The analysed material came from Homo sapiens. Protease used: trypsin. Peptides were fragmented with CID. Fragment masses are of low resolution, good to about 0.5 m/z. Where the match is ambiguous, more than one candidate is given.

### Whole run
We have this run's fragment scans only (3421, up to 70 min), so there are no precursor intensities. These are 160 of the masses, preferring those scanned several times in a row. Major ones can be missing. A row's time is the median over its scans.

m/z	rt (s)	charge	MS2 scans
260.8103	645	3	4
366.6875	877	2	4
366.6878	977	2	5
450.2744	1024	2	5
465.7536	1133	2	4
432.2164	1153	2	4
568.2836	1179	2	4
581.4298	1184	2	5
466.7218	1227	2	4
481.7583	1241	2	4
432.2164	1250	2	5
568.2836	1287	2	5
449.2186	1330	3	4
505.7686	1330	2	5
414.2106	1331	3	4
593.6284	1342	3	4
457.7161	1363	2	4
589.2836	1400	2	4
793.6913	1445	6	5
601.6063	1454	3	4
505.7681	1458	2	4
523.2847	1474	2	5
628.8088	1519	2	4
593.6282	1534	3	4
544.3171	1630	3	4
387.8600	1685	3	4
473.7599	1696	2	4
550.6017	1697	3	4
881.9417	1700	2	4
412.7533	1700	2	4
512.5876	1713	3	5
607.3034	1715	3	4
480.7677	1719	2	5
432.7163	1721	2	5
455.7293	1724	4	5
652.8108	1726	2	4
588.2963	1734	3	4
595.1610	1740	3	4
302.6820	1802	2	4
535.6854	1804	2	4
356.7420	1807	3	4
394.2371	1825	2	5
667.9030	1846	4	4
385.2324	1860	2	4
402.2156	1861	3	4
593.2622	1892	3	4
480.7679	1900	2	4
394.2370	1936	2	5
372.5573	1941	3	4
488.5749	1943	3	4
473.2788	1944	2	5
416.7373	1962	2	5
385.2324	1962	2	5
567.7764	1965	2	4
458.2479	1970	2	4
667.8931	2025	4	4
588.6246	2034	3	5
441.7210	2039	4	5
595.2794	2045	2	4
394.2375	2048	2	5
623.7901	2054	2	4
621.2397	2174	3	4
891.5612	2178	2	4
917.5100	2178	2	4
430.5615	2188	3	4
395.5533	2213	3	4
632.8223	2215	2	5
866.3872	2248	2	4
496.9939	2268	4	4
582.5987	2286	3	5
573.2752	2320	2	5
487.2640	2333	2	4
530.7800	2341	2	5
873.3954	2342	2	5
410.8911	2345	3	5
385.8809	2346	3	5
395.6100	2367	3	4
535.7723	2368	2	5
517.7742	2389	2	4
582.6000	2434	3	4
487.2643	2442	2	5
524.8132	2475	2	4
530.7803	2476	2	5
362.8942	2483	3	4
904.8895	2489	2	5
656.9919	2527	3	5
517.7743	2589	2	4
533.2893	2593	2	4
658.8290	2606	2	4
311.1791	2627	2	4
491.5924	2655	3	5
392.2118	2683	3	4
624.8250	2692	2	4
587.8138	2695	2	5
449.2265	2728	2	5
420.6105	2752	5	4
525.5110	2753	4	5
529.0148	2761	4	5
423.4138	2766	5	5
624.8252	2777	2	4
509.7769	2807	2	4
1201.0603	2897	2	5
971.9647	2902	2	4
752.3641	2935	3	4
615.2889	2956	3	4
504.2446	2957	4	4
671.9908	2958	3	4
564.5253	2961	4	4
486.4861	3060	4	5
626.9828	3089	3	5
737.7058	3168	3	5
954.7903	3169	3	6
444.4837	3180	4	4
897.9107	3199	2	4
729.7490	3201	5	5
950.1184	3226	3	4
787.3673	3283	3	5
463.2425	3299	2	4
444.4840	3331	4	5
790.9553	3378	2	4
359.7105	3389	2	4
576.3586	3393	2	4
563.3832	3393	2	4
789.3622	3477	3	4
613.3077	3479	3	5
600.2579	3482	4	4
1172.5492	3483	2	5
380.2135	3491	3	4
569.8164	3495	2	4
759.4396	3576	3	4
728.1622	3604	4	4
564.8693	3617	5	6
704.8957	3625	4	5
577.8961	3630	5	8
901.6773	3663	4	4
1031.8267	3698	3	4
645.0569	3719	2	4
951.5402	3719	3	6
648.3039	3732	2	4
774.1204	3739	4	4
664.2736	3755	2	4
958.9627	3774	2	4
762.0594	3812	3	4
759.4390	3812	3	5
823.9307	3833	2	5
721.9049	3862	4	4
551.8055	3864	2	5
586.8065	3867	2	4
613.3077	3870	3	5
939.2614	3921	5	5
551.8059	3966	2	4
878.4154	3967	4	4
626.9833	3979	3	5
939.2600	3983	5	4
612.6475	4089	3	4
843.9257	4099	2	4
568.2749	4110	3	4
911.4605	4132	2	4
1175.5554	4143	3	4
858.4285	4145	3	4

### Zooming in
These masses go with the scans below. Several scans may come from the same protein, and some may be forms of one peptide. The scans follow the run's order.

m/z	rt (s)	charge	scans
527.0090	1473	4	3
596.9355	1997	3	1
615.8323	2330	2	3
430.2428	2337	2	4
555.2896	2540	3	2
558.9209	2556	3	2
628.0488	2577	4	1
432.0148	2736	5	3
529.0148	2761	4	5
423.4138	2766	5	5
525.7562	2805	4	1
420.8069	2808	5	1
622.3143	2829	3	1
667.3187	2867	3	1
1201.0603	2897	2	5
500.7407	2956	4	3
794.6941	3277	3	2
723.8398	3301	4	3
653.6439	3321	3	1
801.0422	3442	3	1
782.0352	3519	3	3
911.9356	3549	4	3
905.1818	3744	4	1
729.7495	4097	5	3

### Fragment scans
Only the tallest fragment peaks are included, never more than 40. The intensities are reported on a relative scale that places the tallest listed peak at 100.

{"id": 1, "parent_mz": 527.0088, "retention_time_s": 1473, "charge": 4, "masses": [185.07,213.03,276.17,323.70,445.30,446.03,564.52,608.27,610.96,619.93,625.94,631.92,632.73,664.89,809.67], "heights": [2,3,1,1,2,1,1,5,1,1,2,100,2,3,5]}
Potential peptides:
* LVAMEKPASTNSDDVRDEK (high)
Peak labels:
m/z 213.03: b2
m/z 608.27: y16^3
m/z 631.92: y17^3
m/z 664.89: y18^3

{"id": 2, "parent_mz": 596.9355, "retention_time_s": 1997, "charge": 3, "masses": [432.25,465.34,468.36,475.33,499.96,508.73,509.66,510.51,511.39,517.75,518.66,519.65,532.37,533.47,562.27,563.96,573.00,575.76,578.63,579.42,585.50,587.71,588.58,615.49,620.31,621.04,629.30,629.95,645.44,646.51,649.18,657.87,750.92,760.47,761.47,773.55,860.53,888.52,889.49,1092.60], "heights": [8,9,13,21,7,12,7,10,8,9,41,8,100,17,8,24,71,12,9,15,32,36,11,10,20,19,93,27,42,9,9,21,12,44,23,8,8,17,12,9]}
Potential peptides:
* NIH[Carbamidomethyl]ESC[Carbamidomethyl]MSQIGWNR (very low)
* NIHE[Carbamidomethyl]SC[Carbamidomethyl]MSQIGWNR (very low)
* [Carbamidomethyl]-NIHESC[Carbamidomethyl]MSQIGWNR (very low)
* NIHESC[Carbamidomethyl]M[Carbamidomethyl]SQIGWNR (very low)
Peak labels (first sequence):
m/z 465.34: b7^2
m/z 475.33: y3
m/z 499.96: b8-H2O^2
m/z 508.73: b8^2
m/z 532.37: y4
m/z 533.47: y4 iso1
m/z 563.96: b9-H2O^2
m/z 573.00: b9^2
m/z 629.30: b10^2
m/z 645.44: y5
m/z 646.51: y5 iso1
m/z 657.87: b11^2
m/z 750.92: b12^2
m/z 773.55: y6
m/z 860.53: y7

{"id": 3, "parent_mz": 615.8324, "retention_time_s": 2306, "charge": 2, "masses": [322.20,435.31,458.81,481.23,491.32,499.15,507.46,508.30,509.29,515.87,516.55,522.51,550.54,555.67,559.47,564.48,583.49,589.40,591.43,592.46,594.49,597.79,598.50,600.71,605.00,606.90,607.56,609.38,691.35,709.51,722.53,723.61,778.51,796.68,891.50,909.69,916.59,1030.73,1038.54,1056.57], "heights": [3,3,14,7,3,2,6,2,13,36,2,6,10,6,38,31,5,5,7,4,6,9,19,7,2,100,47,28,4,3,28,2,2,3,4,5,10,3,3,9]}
Potential peptides:
* LSNH[Carbamidomethyl]ISSLFR (high)
Peak labels:
m/z 322.20: y2
m/z 435.31: y3
m/z 458.81: y7^2
m/z 481.23: a4
m/z 491.32: b4-H2O
m/z 509.29: b4
m/z 515.87: y8^2
m/z 522.51: y4
m/z 550.54: y9-H2O^2
m/z 559.47: y9^2
m/z 591.43: y5-H2O
m/z 594.49: a5
m/z 606.90: precursor-H2O^2
m/z 609.38: y5
m/z 691.35: b6-H2O
m/z 709.51: b6
m/z 722.53: y6
m/z 723.61: y6 iso1
m/z 778.51: b7-H2O
m/z 891.50: b8-H2O
m/z 909.69: b8
m/z 916.59: y7
m/z 1030.73: y8
m/z 1038.54: b9-H2O
m/z 1056.57: b9

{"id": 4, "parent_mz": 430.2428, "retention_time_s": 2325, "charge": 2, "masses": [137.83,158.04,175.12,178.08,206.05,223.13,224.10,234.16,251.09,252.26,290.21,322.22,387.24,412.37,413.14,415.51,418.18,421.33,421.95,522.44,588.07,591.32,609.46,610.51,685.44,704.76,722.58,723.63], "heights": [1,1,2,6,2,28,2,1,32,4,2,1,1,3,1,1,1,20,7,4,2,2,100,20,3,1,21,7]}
Relative to scan 3, the neutral mass is about 371.18 Da lighter. The peaks in common include scan 3's y4, y5 and y6. Shifted by that mass: that scan's b9 to 685.44 (b6 here).
Potential peptides:
* HISSLFR (very high)
Peak labels:
m/z 223.13: a2
m/z 251.09: b2
m/z 421.33: precursor-H2O^2
m/z 522.44: y4
m/z 609.46: y5
m/z 610.51: y5 iso1
m/z 685.44: b6
m/z 722.58: y6
m/z 723.63: y6 iso1

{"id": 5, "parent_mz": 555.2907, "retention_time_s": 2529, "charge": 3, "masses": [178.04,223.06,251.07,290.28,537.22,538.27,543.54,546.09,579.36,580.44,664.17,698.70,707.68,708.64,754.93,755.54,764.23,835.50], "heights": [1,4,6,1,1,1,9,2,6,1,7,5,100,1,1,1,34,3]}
Potential peptides:
* HISSLFREDQIYR (high)
Peak labels:
m/z 223.06: a2
m/z 251.07: b2
m/z 538.27: b5
m/z 543.54: b9^2
m/z 579.36: y4
m/z 580.44: y4 iso1
m/z 707.68: y11^2
m/z 764.23: y12^2

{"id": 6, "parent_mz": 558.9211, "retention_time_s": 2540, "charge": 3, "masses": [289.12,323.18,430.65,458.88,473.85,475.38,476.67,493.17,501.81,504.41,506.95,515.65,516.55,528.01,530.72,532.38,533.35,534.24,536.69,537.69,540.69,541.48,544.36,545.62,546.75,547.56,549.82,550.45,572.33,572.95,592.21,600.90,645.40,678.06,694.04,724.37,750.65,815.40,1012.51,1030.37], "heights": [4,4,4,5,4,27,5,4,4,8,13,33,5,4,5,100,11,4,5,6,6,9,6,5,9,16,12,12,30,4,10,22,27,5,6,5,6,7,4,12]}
Potential peptides:
* NIHESCMSQIGWNR (very high)
Peak labels:
m/z 289.12: y2
m/z 475.38: y3
m/z 506.95: b9-H2O^2
m/z 515.65: b9^2
m/z 532.38: y4
m/z 533.35: y4 iso1
m/z 572.33: b10^2
m/z 600.90: b11^2
m/z 645.40: y5
m/z 694.04: b12^2
m/z 724.37: y12^2
m/z 815.40: b7
m/z 1012.51: b9-H2O
m/z 1030.37: b9

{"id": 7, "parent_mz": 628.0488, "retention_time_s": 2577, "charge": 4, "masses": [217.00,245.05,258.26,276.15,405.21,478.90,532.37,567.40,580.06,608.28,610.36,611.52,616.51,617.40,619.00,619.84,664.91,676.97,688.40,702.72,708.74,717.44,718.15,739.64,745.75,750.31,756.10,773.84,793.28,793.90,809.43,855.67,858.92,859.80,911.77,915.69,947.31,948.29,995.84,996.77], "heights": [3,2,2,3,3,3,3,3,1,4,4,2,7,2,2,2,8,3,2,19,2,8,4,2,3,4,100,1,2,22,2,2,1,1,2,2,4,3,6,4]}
Potential peptides:
* MLC[Carbamidomethyl]LVAMEKPASTNSDDVRDEK (high)
Peak labels:
m/z 276.15: y2
m/z 405.21: b3
m/z 664.91: y18^3
m/z 702.72: y19^3
m/z 756.10: y20^3

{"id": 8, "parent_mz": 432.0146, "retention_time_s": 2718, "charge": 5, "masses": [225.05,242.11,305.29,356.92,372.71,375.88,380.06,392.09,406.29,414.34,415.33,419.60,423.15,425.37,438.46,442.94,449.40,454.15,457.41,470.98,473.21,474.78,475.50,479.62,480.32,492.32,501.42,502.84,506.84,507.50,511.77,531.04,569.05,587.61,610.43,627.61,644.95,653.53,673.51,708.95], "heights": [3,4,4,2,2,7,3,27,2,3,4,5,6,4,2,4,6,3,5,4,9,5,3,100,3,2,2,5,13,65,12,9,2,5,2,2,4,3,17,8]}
Potential peptides:
* LQFHDVAGDIFH[Carbamidomethyl]QQC[Carbamidomethyl]KR (very low)
* LQFHDVAGDIFHQQC[Carbamidomethyl]K[Carbamidomethyl]R (very low)
Peak labels (first sequence):
m/z 242.11: b2
m/z 392.09: y8^3
m/z 473.21: y11^3
m/z 492.32: b9^2
m/z 531.04: y7^2
m/z 644.95: y9^2
m/z 673.51: y10^2
m/z 708.95: y11^2

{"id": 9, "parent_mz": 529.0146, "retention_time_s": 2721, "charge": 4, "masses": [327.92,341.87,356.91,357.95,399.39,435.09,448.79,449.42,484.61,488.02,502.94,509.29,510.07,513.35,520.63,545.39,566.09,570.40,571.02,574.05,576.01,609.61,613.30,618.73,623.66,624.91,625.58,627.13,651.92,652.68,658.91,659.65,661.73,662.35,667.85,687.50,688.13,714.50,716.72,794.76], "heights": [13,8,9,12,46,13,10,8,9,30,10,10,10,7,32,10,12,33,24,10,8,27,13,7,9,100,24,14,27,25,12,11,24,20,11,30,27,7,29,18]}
Potential peptides: unidentified

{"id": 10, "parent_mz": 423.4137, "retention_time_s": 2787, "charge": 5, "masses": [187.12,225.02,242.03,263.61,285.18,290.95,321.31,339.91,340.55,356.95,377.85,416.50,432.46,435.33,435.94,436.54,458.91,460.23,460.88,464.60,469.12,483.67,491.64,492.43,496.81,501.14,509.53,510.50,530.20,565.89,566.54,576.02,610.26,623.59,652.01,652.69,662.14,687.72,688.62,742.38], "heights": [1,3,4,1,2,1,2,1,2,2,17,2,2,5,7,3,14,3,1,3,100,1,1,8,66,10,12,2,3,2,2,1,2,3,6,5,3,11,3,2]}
Potential peptides:
* LQFHDVAGDIFHQQC[Carbamidomethyl]K[Methyl]R (moderate)
* LQFHDVAGDIFHQQC[Carbamidomethyl]KR[Methyl] (very low)
Peak labels (first sequence):
m/z 242.03: b2
m/z 321.31: b5^2
m/z 377.85: y8^3
m/z 435.94: y6^2
m/z 458.91: y11^3
m/z 460.23: y3-NH3
m/z 492.43: b9^2
m/z 509.53: y7^2
m/z 623.59: y9^2
m/z 652.01: y10^2
m/z 687.72: y11^2

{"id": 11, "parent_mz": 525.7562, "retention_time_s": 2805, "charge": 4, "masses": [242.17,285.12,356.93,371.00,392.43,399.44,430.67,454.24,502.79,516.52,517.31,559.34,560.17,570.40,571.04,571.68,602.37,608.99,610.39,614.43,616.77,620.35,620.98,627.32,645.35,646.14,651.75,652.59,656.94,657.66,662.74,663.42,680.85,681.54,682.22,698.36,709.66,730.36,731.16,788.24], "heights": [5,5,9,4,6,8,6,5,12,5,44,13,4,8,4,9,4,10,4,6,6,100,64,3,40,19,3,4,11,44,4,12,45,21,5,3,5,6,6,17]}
Potential peptides:
* LQFHDVAGDIFHQQ[Deamidated]C[Carbamidomethyl]KR (low)
* LQFHDVAGDIFHQ[Deamidated]QC[Carbamidomethyl]KR (low)
Peak labels (first sequence):
m/z 242.17: b2
m/z 502.79: y7^2
m/z 559.34: y8^2
m/z 571.68: y14^3
m/z 616.77: y9^2
m/z 620.35: y15^3
m/z 645.35: y10^2
m/z 663.42: y16^3
m/z 680.85: y11^2
m/z 730.36: y12^2
m/z 788.24: y13^2

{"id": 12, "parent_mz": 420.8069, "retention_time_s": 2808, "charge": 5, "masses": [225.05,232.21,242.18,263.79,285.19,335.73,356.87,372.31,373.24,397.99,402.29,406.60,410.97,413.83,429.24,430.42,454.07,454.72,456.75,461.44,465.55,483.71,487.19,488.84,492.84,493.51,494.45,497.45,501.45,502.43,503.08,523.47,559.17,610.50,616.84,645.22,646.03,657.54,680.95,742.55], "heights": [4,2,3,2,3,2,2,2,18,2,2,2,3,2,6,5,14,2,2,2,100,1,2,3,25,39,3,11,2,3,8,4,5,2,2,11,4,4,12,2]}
Potential peptides:
* LQFHDVAGDIFHQQ[Deamidated]C[Carbamidomethyl]KR (low)
* LQFHDVAGDIFHQ[Deamidated]QC[Carbamidomethyl]KR (low)
Peak labels (first sequence):
m/z 225.05: b2-NH3
m/z 232.21: y3^2
m/z 242.18: b2
m/z 285.19: y2-H2O
m/z 373.24: y8^3
m/z 429.24: y6^2
m/z 503.08: y7^2
m/z 645.22: y10^2
m/z 680.95: y11^2

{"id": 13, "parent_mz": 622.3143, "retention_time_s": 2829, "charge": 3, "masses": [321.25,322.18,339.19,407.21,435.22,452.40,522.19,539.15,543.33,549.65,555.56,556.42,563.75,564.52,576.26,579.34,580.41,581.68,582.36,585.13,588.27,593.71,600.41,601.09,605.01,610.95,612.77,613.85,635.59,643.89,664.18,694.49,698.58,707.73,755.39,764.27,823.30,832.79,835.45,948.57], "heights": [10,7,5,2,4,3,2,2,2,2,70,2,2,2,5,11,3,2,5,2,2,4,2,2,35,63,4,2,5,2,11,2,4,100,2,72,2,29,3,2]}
Compared with scan 5, the neutral mass is about 201.07 Da heavier. The peaks in common include scan 5's y4, y11^2 and y12^2. Shifted by that mass, divided by the ion's charge: that scan's b2 to 452.40 (b4 here), b9^2 to 643.89 (b11^2 here).
Potential peptides:
* SNHISSLFREDQIYR (very high)
Peak labels:
m/z 321.25: b3-H2O or y2-NH3
m/z 339.19: b3
m/z 452.40: b4
m/z 555.56: y13^3
m/z 579.34: y4
m/z 580.41: y4 iso1
m/z 643.89: b11^2
m/z 664.18: y10^2
m/z 694.49: y5
m/z 707.73: y11^2
m/z 764.27: y12^2
m/z 832.79: y13^2

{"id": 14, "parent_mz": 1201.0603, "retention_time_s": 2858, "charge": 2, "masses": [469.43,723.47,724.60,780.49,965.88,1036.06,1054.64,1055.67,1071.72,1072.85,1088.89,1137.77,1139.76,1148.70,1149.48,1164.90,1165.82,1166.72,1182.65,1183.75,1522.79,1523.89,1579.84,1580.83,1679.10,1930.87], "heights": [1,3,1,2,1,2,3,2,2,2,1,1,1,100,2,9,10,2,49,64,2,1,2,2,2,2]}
Potential peptides:
* KPGM[Carbamidomethyl]FFNPEESELDLTYGNR (very low)
* K[Carbamidomethyl]PGMFFNPEESELDLTYGNR (very low)
* [Carbamidomethyl]-KPGMFFNPEESELDLTYGNR (very low)
Peak labels (first sequence):
m/z 723.47: y6
m/z 724.60: y6 iso1
m/z 1522.79: y13
m/z 1523.89: y13 iso1

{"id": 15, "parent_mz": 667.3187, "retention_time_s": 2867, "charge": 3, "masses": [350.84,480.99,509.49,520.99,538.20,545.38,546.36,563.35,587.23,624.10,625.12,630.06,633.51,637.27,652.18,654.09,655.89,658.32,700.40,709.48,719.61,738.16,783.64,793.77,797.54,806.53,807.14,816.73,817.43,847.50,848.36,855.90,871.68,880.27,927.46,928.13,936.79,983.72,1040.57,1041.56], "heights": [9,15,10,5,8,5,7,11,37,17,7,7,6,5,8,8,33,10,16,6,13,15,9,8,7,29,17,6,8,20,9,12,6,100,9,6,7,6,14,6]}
Potential peptides:
* LQFH[Carbamidomethyl]DVAGDIFHQQC[Carbamidomethyl]K (low)
* LQFHD[Carbamidomethyl]VAGDIFHQQC[Carbamidomethyl]K (very low)
Peak labels (first sequence):
m/z 350.84: y5^2
m/z 480.99: y7^2
m/z 520.99: b9^2
m/z 538.20: y8^2 or y13^3
m/z 545.38: y4-H2O
m/z 546.36: y4-NH3
m/z 563.35: y4
m/z 587.23: y14^3
m/z 652.18: y11^2
m/z 700.40: y5
m/z 709.48: y12^2
m/z 719.61: b12^2
m/z 783.64: b13^2
m/z 797.54: b6
m/z 806.53: y13^2
m/z 847.50: y6
m/z 848.36: y6 iso1
m/z 880.27: y14^2
m/z 927.46: b15^2
m/z 1040.57: b9
m/z 1041.56: b9 iso1

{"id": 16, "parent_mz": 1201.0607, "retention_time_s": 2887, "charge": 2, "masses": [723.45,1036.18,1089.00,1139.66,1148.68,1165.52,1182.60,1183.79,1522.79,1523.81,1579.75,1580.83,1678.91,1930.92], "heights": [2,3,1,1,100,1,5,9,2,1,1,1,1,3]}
Potential peptides:
* K[Carbamidomethyl]PGMFFNPEESELDLTYGNR (very low)
* [Carbamidomethyl]-KPGMFFNPEESELDLTYGNR (very low)
* KPGM[Carbamidomethyl]FFNPEESELDLTYGNR (very low)
Peak labels (first sequence):
m/z 723.45: y6
m/z 1522.79: y13
m/z 1523.81: y13 iso1
m/z 1678.91: b14
m/z 1930.92: y16

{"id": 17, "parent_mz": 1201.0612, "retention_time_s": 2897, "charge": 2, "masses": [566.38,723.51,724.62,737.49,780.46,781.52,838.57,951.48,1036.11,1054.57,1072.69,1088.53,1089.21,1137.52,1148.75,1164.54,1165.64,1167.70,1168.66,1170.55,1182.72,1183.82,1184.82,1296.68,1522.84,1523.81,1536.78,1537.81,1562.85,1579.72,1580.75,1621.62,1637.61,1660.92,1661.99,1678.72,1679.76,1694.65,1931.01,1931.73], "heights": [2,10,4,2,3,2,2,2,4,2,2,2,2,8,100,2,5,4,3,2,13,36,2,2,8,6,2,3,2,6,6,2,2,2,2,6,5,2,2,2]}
Potential peptides:
* KPGM[Carbamidomethyl]FFNPEESELDLTYGNR (very low)
* KPGMFFNPE[Carbamidomethyl]ESELDLTYGNR (very low)
* [Carbamidomethyl]-KPGMFFNPEESELDLTYGNR (very low)
* K[Carbamidomethyl]PGMFFNPEESELDLTYGNR (very low)
Peak labels (first sequence):
m/z 723.51: y6
m/z 724.62: y6 iso1
m/z 838.57: y7
m/z 951.48: y8
m/z 1167.70: y10
m/z 1168.66: y10 iso1
m/z 1522.84: y13
m/z 1523.81: y13 iso1
m/z 1660.92: b14-H2O
m/z 1661.99: b14-H2O iso1
m/z 1678.72: b14
m/z 1679.76: b14 iso1

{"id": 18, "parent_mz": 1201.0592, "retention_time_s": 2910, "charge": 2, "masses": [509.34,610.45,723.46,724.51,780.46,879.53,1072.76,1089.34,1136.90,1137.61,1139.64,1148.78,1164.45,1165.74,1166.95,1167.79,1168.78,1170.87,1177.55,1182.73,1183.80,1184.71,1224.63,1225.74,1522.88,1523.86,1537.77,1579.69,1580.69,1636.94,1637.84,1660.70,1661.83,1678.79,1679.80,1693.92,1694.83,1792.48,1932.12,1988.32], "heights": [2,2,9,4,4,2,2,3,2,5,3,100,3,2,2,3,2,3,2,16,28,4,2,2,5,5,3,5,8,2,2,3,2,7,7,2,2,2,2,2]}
Potential peptides: not identified

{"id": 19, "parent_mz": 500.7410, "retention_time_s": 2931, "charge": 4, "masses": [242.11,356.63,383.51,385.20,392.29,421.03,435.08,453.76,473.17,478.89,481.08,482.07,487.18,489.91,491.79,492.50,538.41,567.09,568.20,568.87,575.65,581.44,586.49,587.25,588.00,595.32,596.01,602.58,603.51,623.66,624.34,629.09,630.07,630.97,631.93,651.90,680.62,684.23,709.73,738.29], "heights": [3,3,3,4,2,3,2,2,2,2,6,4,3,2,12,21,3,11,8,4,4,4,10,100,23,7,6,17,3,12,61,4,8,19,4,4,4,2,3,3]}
Potential peptides:
* LQFHDVAGDIFH[Carbamidomethyl]QQC[Carbamidomethyl]K (very low)
* LQFH[Carbamidomethyl]DVAGDIFHQQC[Carbamidomethyl]K (very low)
* LQFHDVAGD[Carbamidomethyl]IFHQQC[Carbamidomethyl]K (very low)
* LQFHD[Carbamidomethyl]VAGDIFHQQC[Carbamidomethyl]K (very low)
Peak labels (first sequence):
m/z 242.11: b2
m/z 492.50: b9^2 or y12^3
m/z 567.09: y8^2
m/z 586.49: y9-H2O^2
m/z 587.25: y14^3
m/z 595.32: y9^2
m/z 624.34: b5-NH3
m/z 630.97: y10^2

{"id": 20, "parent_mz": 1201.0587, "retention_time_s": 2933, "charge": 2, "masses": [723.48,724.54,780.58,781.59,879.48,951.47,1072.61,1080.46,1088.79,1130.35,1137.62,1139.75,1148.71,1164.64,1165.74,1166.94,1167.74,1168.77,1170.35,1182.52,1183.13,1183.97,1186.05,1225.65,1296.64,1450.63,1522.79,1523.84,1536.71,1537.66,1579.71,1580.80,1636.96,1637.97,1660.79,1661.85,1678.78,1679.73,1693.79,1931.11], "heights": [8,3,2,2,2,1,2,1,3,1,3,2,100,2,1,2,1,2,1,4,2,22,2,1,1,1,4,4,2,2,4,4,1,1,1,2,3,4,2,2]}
Potential peptides: no peptide assigned

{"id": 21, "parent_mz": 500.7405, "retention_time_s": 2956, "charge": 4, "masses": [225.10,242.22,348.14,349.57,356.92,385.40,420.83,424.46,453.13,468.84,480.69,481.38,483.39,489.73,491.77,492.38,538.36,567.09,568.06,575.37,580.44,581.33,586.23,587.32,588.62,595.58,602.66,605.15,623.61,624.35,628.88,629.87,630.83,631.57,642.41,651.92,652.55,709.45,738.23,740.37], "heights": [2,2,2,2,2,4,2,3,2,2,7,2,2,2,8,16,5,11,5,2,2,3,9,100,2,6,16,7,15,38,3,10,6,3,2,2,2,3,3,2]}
Potential peptides: unidentified

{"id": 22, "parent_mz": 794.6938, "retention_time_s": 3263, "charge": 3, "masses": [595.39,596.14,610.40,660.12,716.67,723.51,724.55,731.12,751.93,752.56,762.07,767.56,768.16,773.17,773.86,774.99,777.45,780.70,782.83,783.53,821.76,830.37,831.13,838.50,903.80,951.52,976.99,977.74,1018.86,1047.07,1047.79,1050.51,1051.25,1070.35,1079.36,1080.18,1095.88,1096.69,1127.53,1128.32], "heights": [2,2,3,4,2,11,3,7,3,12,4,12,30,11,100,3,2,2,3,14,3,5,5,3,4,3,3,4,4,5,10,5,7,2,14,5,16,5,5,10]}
Potential peptides:
* KPGM[Oxidation]FFNPEESELDLTYGNR plus a sodium ion in place of a proton (+21.982 Da), site not determined (low)
* KP[Oxidation]GMFFNPEESELDLTYGNR, carrying a sodium ion in place of a proton (+21.982 Da) at an undetermined site (very low)
Peak labels (first sequence):
m/z 610.40: y5
m/z 723.51: y6
m/z 773.17: y13^2 or b13^2
m/z 951.52: y8
m/z 976.99: y16^2
m/z 1047.79: b18^2
m/z 1050.51: y17^2
m/z 1079.36: y18^2
m/z 1095.88: b19-H2O^2 or b19-NH3^2
m/z 1127.53: y19^2

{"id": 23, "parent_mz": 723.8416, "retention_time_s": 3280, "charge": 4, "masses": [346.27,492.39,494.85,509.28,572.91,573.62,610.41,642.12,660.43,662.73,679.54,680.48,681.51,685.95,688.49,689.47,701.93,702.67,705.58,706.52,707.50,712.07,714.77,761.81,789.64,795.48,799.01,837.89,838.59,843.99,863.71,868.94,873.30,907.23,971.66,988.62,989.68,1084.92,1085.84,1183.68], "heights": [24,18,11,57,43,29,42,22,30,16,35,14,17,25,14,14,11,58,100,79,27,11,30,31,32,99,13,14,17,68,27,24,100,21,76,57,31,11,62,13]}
Potential peptides:
* [Carbamidomethyl]-MMTKKPGMFFNPEESELDLTYGNR (very low)
* MMTKK[Carbamidomethyl]PGMFFNPEESELDLTYGNR (very low)
* MMTK[Carbamidomethyl]KPGMFFNPEESELDLTYGNR (very low)
* MMTKKPGM[Carbamidomethyl]FFNPEESELDLTYGNR (very low)
Peak labels (first sequence):
m/z 346.27: y3
m/z 492.39: y4-NH3
m/z 509.28: y4
m/z 610.41: y5
m/z 660.43: b5-NH3
m/z 685.95: b11^2 or b17^3
m/z 761.81: y13^2 or b19^3
m/z 795.48: b20^3
m/z 799.01: b13^2
m/z 838.59: y7
m/z 863.71: b14^2
m/z 868.94: b22^3
m/z 907.23: b15^2
m/z 971.66: b16^2
m/z 1085.84: b18^2
m/z 1183.68: b20-H2O^2

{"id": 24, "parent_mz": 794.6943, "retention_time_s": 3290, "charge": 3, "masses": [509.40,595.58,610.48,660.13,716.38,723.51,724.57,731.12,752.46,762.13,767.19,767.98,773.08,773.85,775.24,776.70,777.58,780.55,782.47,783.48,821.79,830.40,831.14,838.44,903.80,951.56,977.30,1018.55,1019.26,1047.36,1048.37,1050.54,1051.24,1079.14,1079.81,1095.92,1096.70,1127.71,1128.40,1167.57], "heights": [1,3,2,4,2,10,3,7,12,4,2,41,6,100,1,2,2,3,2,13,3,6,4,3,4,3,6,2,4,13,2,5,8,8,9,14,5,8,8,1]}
Potential peptides:
* KPGM[Oxidation]FFNPEESELDLTYGNR plus a sodium ion in place of a proton (+21.982 Da), site not determined (low)
* KP[Oxidation]GMFFNPEESELDLTYGNR + a sodium ion in place of a proton (+21.982 Da) (site open) (very low)
Peak labels (first sequence):
m/z 610.48: y5
m/z 723.51: y6
m/z 951.56: y8
m/z 1047.36: b18^2
m/z 1050.54: y17^2
m/z 1079.14: y18^2
m/z 1095.92: b19-NH3^2 or b19-H2O^2
m/z 1127.71: y19^2
m/z 1167.57: y10

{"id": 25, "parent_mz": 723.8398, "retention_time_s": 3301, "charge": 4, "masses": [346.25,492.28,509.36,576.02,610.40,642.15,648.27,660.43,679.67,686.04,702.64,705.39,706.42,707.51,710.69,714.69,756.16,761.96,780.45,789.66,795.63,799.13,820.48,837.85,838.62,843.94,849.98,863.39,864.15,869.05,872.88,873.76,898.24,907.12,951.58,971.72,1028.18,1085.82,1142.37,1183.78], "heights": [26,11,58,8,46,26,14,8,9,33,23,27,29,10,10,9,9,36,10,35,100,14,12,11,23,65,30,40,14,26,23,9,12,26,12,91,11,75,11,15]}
Potential peptides:
* MMTKK[Carbamidomethyl]PGMFFNPEESELDLTYGNR (very low)
* [Carbamidomethyl]-MMTKKPGMFFNPEESELDLTYGNR (very low)
* MMTKKPGM[Carbamidomethyl]FFNPEESELDLTYGNR (very low)
* MMTK[Carbamidomethyl]KPGMFFNPEESELDLTYGNR (very low)
Peak labels (first sequence):
m/z 346.25: y3
m/z 492.28: b4
m/z 509.36: y4
m/z 610.40: y5
m/z 648.27: b16^3
m/z 660.43: b5-NH3
m/z 686.04: b11^2 or b17^3
m/z 706.42: y6-NH3
m/z 707.51: y6-NH3 iso1
m/z 761.96: y13^2 or b19^3
m/z 795.63: b20^3
m/z 799.13: b13^2
m/z 820.48: y7-H2O
m/z 838.62: y7
m/z 843.94: y21^3
m/z 849.98: b21^3
m/z 863.39: b14^2
m/z 869.05: b22^3
m/z 898.24: b15-H2O^2
m/z 907.12: b15^2 or b23^3
m/z 951.58: y8
m/z 971.72: b16^2
m/z 1028.18: b17^2
m/z 1085.82: b18^2
m/z 1142.37: b19^2
m/z 1183.78: b20-H2O^2

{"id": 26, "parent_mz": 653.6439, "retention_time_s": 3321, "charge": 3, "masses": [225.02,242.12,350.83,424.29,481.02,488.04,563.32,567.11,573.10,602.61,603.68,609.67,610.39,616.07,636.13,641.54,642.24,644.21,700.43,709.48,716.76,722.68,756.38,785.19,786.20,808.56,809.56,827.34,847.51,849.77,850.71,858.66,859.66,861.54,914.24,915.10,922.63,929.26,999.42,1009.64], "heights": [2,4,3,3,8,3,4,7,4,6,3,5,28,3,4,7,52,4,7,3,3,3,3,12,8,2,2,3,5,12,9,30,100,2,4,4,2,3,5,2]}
Potential peptides:
* LQFH[Oxidation]DVAGDIFHQQC[Carbamidomethyl]K (moderate)
Peak labels:
m/z 242.12: b2
m/z 350.83: y5^2
m/z 424.29: y6^2
m/z 563.32: y4
m/z 567.11: y9^2
m/z 602.61: y10^2
m/z 610.39: y15-H2O^3 or y15-NH3^3
m/z 709.48: y12^2
m/z 756.38: b6
m/z 847.51: y6
m/z 859.66: y14^2
m/z 999.42: b9

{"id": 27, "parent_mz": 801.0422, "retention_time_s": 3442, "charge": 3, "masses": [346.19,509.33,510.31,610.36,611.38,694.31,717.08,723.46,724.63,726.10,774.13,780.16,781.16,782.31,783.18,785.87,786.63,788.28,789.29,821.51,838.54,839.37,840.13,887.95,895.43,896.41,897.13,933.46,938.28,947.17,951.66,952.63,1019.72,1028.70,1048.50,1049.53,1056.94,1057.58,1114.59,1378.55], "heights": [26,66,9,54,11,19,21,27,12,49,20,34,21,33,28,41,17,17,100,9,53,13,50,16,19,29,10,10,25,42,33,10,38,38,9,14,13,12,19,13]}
Potential peptides:
* KPGMFFNPEESE[Carbamidomethyl]LDLTYGNR (very low)
* KPGMFFNPEE[Carbamidomethyl]SELDLTYGNR (very low)
Peak labels (first sequence):
m/z 346.19: y3
m/z 509.33: y4
m/z 510.31: y4 iso1
m/z 610.36: y5
m/z 611.38: y5 iso1
m/z 717.08: b12-H2O^2
m/z 723.46: y6
m/z 724.63: y6 iso1
m/z 726.10: b12^2
m/z 782.31: b13^2
m/z 821.51: y7-NH3
m/z 838.54: y7
m/z 839.37: y7 iso1
m/z 840.13: b14^2
m/z 896.41: b15^2
m/z 933.46: y8-H2O
m/z 947.17: b16^2
m/z 951.66: y8
m/z 952.63: y8 iso1
m/z 1019.72: b17-H2O^2
m/z 1028.70: b17^2
m/z 1056.94: b18^2

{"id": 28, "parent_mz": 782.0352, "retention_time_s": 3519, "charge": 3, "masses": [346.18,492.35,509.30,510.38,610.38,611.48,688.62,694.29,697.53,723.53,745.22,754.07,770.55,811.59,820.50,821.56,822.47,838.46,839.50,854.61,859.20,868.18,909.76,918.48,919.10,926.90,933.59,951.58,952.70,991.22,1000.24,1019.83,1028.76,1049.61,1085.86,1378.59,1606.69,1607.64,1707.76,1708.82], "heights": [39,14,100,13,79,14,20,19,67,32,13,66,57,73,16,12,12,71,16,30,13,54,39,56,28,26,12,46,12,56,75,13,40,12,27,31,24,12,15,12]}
Potential peptides:
* KPGMFFNPEESELDLTYGNR (very high)
Peak labels:
m/z 346.18: y3
m/z 492.35: y4-NH3
m/z 509.30: y4
m/z 510.38: y4 iso1
m/z 610.38: y5
m/z 611.48: y5 iso1
m/z 688.62: b12-H2O^2
m/z 697.53: b12^2
m/z 723.53: y6
m/z 745.22: b13-H2O^2 or b13-NH3^2
m/z 754.07: b13^2
m/z 811.59: b14^2
m/z 820.50: y7-H2O
m/z 838.46: y7
m/z 839.50: y7 iso1
m/z 859.20: b15-H2O^2
m/z 868.18: b15^2
m/z 918.48: b16^2
m/z 933.59: y8-H2O
m/z 951.58: y8
m/z 952.70: y8 iso1
m/z 991.22: b17-H2O^2
m/z 1000.24: b17^2
m/z 1019.83: b18-H2O^2 or b18-NH3^2
m/z 1028.76: b18^2
m/z 1085.86: b19^2

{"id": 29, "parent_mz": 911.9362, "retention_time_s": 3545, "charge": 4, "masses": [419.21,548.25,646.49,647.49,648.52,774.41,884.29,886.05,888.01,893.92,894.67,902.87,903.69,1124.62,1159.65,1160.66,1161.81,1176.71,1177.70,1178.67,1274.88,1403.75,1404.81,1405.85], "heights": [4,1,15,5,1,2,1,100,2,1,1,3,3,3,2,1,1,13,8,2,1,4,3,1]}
Potential peptides: no reliable match

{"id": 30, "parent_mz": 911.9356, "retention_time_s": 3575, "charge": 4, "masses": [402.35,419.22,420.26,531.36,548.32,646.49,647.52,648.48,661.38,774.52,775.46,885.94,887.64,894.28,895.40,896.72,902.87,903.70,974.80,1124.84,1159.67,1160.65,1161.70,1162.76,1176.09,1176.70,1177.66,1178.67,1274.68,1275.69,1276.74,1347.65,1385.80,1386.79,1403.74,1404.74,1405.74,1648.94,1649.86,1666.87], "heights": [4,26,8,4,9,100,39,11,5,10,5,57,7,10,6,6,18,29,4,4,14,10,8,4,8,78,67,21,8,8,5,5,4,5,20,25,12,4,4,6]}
Potential peptides: no reliable match

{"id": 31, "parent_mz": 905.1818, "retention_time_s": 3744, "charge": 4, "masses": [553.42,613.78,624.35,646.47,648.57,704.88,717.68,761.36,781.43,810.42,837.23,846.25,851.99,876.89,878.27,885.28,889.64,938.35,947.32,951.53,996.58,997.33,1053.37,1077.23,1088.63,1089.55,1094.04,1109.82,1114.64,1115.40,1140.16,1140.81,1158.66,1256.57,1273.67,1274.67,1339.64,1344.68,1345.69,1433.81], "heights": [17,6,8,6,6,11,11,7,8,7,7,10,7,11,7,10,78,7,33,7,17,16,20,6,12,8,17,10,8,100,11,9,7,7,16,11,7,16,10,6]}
Potential peptides:
* DVMQNHLLQM[Oxidation]LC[Propionamide]LVAMEKPASTNSDDVRDEK (low)
* DVM[Oxidation]QNHLLQMLC[Propionamide]LVAMEKPASTNSDDVRDEK (very low)
Peak labels (first sequence):
m/z 613.78: b10^2
m/z 646.47: y5
m/z 717.68: y13^2
m/z 761.36: y6
m/z 781.43: y14^2
m/z 810.42: a7
m/z 846.25: y15^2
m/z 889.64: y23^3 or b15-H2O^2
m/z 947.32: y17^2
m/z 951.53: b8
m/z 996.58: y18^2
m/z 1053.37: y19^2
m/z 1140.16: y20^2
m/z 1339.64: b11
m/z 1433.81: y13

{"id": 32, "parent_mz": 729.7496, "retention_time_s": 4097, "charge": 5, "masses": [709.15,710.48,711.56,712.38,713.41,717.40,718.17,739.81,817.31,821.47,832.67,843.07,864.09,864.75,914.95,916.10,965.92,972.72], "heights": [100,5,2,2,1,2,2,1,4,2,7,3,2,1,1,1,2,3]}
Potential peptides: not identified

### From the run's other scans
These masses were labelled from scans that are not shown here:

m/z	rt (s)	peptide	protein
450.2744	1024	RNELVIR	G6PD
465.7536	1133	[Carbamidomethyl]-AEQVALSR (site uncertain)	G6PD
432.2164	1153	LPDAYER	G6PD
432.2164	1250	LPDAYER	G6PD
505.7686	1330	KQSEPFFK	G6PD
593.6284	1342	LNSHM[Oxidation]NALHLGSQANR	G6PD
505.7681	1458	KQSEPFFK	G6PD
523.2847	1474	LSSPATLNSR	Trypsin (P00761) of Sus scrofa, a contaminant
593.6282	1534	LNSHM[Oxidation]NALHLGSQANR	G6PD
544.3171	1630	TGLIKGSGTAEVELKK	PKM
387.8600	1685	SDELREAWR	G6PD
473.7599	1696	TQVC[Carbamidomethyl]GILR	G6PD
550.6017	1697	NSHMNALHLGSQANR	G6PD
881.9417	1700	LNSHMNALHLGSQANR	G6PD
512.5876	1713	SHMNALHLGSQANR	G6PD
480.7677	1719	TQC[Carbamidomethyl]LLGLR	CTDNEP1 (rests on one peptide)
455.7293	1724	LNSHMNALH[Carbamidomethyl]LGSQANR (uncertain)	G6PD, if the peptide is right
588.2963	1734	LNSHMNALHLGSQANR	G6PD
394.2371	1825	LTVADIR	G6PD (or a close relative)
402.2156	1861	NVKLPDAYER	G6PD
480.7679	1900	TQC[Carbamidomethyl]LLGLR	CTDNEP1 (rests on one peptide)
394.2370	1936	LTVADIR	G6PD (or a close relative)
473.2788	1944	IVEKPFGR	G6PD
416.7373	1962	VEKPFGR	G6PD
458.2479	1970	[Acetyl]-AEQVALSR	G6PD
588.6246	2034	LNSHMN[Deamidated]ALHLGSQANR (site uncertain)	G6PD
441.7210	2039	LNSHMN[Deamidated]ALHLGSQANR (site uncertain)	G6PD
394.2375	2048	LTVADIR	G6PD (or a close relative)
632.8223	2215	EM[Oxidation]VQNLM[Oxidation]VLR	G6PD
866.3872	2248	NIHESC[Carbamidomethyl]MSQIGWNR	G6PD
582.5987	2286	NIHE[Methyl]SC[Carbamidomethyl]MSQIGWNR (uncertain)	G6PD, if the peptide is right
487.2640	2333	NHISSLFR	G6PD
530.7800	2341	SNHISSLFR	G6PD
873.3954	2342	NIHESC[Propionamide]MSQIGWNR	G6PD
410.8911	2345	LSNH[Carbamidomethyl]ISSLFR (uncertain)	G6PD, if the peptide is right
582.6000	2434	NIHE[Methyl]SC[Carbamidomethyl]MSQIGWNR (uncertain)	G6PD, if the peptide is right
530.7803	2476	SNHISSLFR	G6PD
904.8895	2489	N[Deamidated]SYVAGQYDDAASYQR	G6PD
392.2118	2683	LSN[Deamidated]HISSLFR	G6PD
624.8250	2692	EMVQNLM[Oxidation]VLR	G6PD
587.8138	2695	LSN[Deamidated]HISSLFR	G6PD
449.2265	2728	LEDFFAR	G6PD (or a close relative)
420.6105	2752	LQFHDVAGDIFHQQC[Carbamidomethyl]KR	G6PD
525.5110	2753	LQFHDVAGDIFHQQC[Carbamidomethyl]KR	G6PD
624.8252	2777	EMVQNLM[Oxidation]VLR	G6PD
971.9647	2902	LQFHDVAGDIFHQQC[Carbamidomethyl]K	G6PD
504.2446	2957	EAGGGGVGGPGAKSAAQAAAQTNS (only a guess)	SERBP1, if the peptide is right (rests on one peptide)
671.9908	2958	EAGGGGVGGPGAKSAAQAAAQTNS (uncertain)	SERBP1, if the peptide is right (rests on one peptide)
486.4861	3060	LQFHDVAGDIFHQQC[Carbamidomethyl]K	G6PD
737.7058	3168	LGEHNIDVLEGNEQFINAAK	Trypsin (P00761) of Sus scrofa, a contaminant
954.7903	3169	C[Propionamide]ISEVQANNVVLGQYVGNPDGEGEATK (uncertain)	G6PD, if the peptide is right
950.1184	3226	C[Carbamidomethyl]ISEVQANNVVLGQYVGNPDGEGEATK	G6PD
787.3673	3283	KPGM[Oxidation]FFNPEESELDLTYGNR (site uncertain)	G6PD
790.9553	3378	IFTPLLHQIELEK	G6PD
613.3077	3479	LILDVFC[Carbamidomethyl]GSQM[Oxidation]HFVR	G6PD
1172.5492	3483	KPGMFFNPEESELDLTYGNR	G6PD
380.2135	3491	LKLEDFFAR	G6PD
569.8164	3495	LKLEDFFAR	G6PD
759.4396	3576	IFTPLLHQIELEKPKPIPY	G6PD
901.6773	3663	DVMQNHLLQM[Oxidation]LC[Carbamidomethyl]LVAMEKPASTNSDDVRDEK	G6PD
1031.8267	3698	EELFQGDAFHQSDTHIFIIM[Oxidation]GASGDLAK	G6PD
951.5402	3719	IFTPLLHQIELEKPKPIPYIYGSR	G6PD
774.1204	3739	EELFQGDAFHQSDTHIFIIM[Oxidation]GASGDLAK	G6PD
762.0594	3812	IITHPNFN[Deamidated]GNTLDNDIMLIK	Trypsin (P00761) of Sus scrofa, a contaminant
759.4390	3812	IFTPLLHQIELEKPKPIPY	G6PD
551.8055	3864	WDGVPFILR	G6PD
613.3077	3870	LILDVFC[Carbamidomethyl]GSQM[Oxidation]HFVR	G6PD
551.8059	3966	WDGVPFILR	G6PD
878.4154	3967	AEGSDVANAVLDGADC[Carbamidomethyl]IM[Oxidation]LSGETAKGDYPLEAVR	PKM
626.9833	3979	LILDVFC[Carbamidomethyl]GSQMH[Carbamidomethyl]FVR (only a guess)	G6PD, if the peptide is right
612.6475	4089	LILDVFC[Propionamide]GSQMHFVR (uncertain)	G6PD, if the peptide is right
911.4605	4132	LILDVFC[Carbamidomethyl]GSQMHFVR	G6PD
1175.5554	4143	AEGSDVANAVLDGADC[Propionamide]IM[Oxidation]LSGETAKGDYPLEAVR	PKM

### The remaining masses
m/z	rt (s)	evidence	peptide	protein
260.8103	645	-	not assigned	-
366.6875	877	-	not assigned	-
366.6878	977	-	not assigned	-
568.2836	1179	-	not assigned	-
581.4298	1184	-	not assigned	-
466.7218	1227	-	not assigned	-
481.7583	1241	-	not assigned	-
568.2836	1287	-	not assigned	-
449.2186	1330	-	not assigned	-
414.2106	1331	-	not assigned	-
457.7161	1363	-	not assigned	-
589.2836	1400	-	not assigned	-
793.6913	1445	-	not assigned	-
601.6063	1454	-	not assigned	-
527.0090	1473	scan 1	LVAMEKPASTNSDDVRDEK	G6PD
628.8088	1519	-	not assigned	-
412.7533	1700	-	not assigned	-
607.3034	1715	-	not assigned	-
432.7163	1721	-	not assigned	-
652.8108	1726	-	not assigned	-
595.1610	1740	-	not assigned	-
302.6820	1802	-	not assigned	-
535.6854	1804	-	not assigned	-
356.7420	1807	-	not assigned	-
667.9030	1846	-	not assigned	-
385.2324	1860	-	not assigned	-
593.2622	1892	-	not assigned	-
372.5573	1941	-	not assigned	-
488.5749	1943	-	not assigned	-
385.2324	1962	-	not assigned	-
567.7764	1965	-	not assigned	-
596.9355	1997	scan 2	NIH[Carbamidomethyl]ESC[Carbamidomethyl]MSQIGWNR (only a guess)	G6PD, if the peptide is right
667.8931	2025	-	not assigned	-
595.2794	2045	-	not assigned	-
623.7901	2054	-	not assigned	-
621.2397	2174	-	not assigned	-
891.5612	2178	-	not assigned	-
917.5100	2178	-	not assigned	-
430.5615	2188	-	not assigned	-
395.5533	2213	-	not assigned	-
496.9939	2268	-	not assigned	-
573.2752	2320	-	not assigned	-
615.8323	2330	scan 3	LSNH[Carbamidomethyl]ISSLFR	G6PD
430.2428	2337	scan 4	HISSLFR	G6PD
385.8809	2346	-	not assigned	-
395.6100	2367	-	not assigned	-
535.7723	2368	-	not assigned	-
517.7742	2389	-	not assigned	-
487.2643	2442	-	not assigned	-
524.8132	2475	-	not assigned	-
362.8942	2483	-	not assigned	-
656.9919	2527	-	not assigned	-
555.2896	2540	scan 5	HISSLFREDQIYR	G6PD
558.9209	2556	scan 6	NIHESCMSQIGWNR	G6PD
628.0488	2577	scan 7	MLC[Carbamidomethyl]LVAMEKPASTNSDDVRDEK	G6PD
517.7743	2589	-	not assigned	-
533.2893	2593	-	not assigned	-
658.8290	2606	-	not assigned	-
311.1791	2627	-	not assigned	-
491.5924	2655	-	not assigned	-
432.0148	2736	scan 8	LQFHDVAGDIFH[Carbamidomethyl]QQC[Carbamidomethyl]KR (only a guess)	G6PD, if the peptide is right
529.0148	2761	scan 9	not assigned	-
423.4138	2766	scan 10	LQFHDVAGDIFHQQC[Carbamidomethyl]K[Methyl]R (site uncertain)	G6PD
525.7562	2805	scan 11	LQFHDVAGDIFHQQ[Deamidated]C[Carbamidomethyl]KR (site uncertain)	G6PD
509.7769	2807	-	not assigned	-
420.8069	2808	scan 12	LQFHDVAGDIFHQQ[Deamidated]C[Carbamidomethyl]KR (site uncertain)	G6PD
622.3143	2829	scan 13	SNHISSLFREDQIYR	G6PD
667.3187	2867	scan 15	LQFH[Carbamidomethyl]DVAGDIFHQQC[Carbamidomethyl]K (only a guess)	G6PD, if the peptide is right
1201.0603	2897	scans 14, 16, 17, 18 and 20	KPGM[Carbamidomethyl]FFNPEESELDLTYGNR (only a guess)	G6PD, if the peptide is right
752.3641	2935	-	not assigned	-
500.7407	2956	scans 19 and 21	LQFHDVAGDIFH[Carbamidomethyl]QQC[Carbamidomethyl]K (only a guess)	G6PD, if the peptide is right
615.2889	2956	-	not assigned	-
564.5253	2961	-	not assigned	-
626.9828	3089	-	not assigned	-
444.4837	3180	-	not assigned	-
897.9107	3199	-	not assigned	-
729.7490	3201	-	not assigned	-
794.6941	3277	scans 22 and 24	KPGM[Oxidation]FFNPEESELDLTYGNR plus a sodium ion in place of a proton (+21.982 Da), site not determined (site uncertain)	G6PD
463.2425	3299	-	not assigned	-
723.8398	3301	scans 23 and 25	[Carbamidomethyl]-MMTKKPGMFFNPEESELDLTYGNR (only a guess)	G6PD, if the peptide is right
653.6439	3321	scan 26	LQFH[Oxidation]DVAGDIFHQQC[Carbamidomethyl]K (uncertain)	G6PD, if the peptide is right
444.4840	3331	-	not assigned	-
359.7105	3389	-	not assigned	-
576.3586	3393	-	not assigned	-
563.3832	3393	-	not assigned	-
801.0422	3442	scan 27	KPGMFFNPEESE[Carbamidomethyl]LDLTYGNR (only a guess)	G6PD, if the peptide is right
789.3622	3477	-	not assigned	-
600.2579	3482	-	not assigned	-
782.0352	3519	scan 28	KPGMFFNPEESELDLTYGNR	G6PD
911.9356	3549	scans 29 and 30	not assigned	-
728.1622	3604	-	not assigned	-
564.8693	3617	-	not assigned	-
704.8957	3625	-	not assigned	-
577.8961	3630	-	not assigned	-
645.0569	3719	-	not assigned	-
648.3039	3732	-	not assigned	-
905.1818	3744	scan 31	DVMQNHLLQM[Oxidation]LC[Propionamide]LVAMEKPASTNSDDVRDEK (only a guess)	G6PD, if the peptide is right
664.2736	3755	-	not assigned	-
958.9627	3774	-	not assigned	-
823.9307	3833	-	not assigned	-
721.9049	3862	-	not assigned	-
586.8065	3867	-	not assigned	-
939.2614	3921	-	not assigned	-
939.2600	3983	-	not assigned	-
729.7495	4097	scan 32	not assigned	-
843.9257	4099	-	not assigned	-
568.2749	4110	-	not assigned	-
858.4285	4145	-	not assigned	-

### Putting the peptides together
- Scans 1, 3, 4, 5, 6, 7, 10, 11, 12, 13, 22, 24 and 28: 9 peptides of Glucose-6-phosphate 1-dehydrogenase (G6PD, P11413). These scans cover residues 153-166, 183-198, 267-288, 371-387 and 408-427 of its 515 residues. Scans 2, 8, 14, 15, 16, 17, 19, 23, 25, 26, 27 and 31 may belong here too.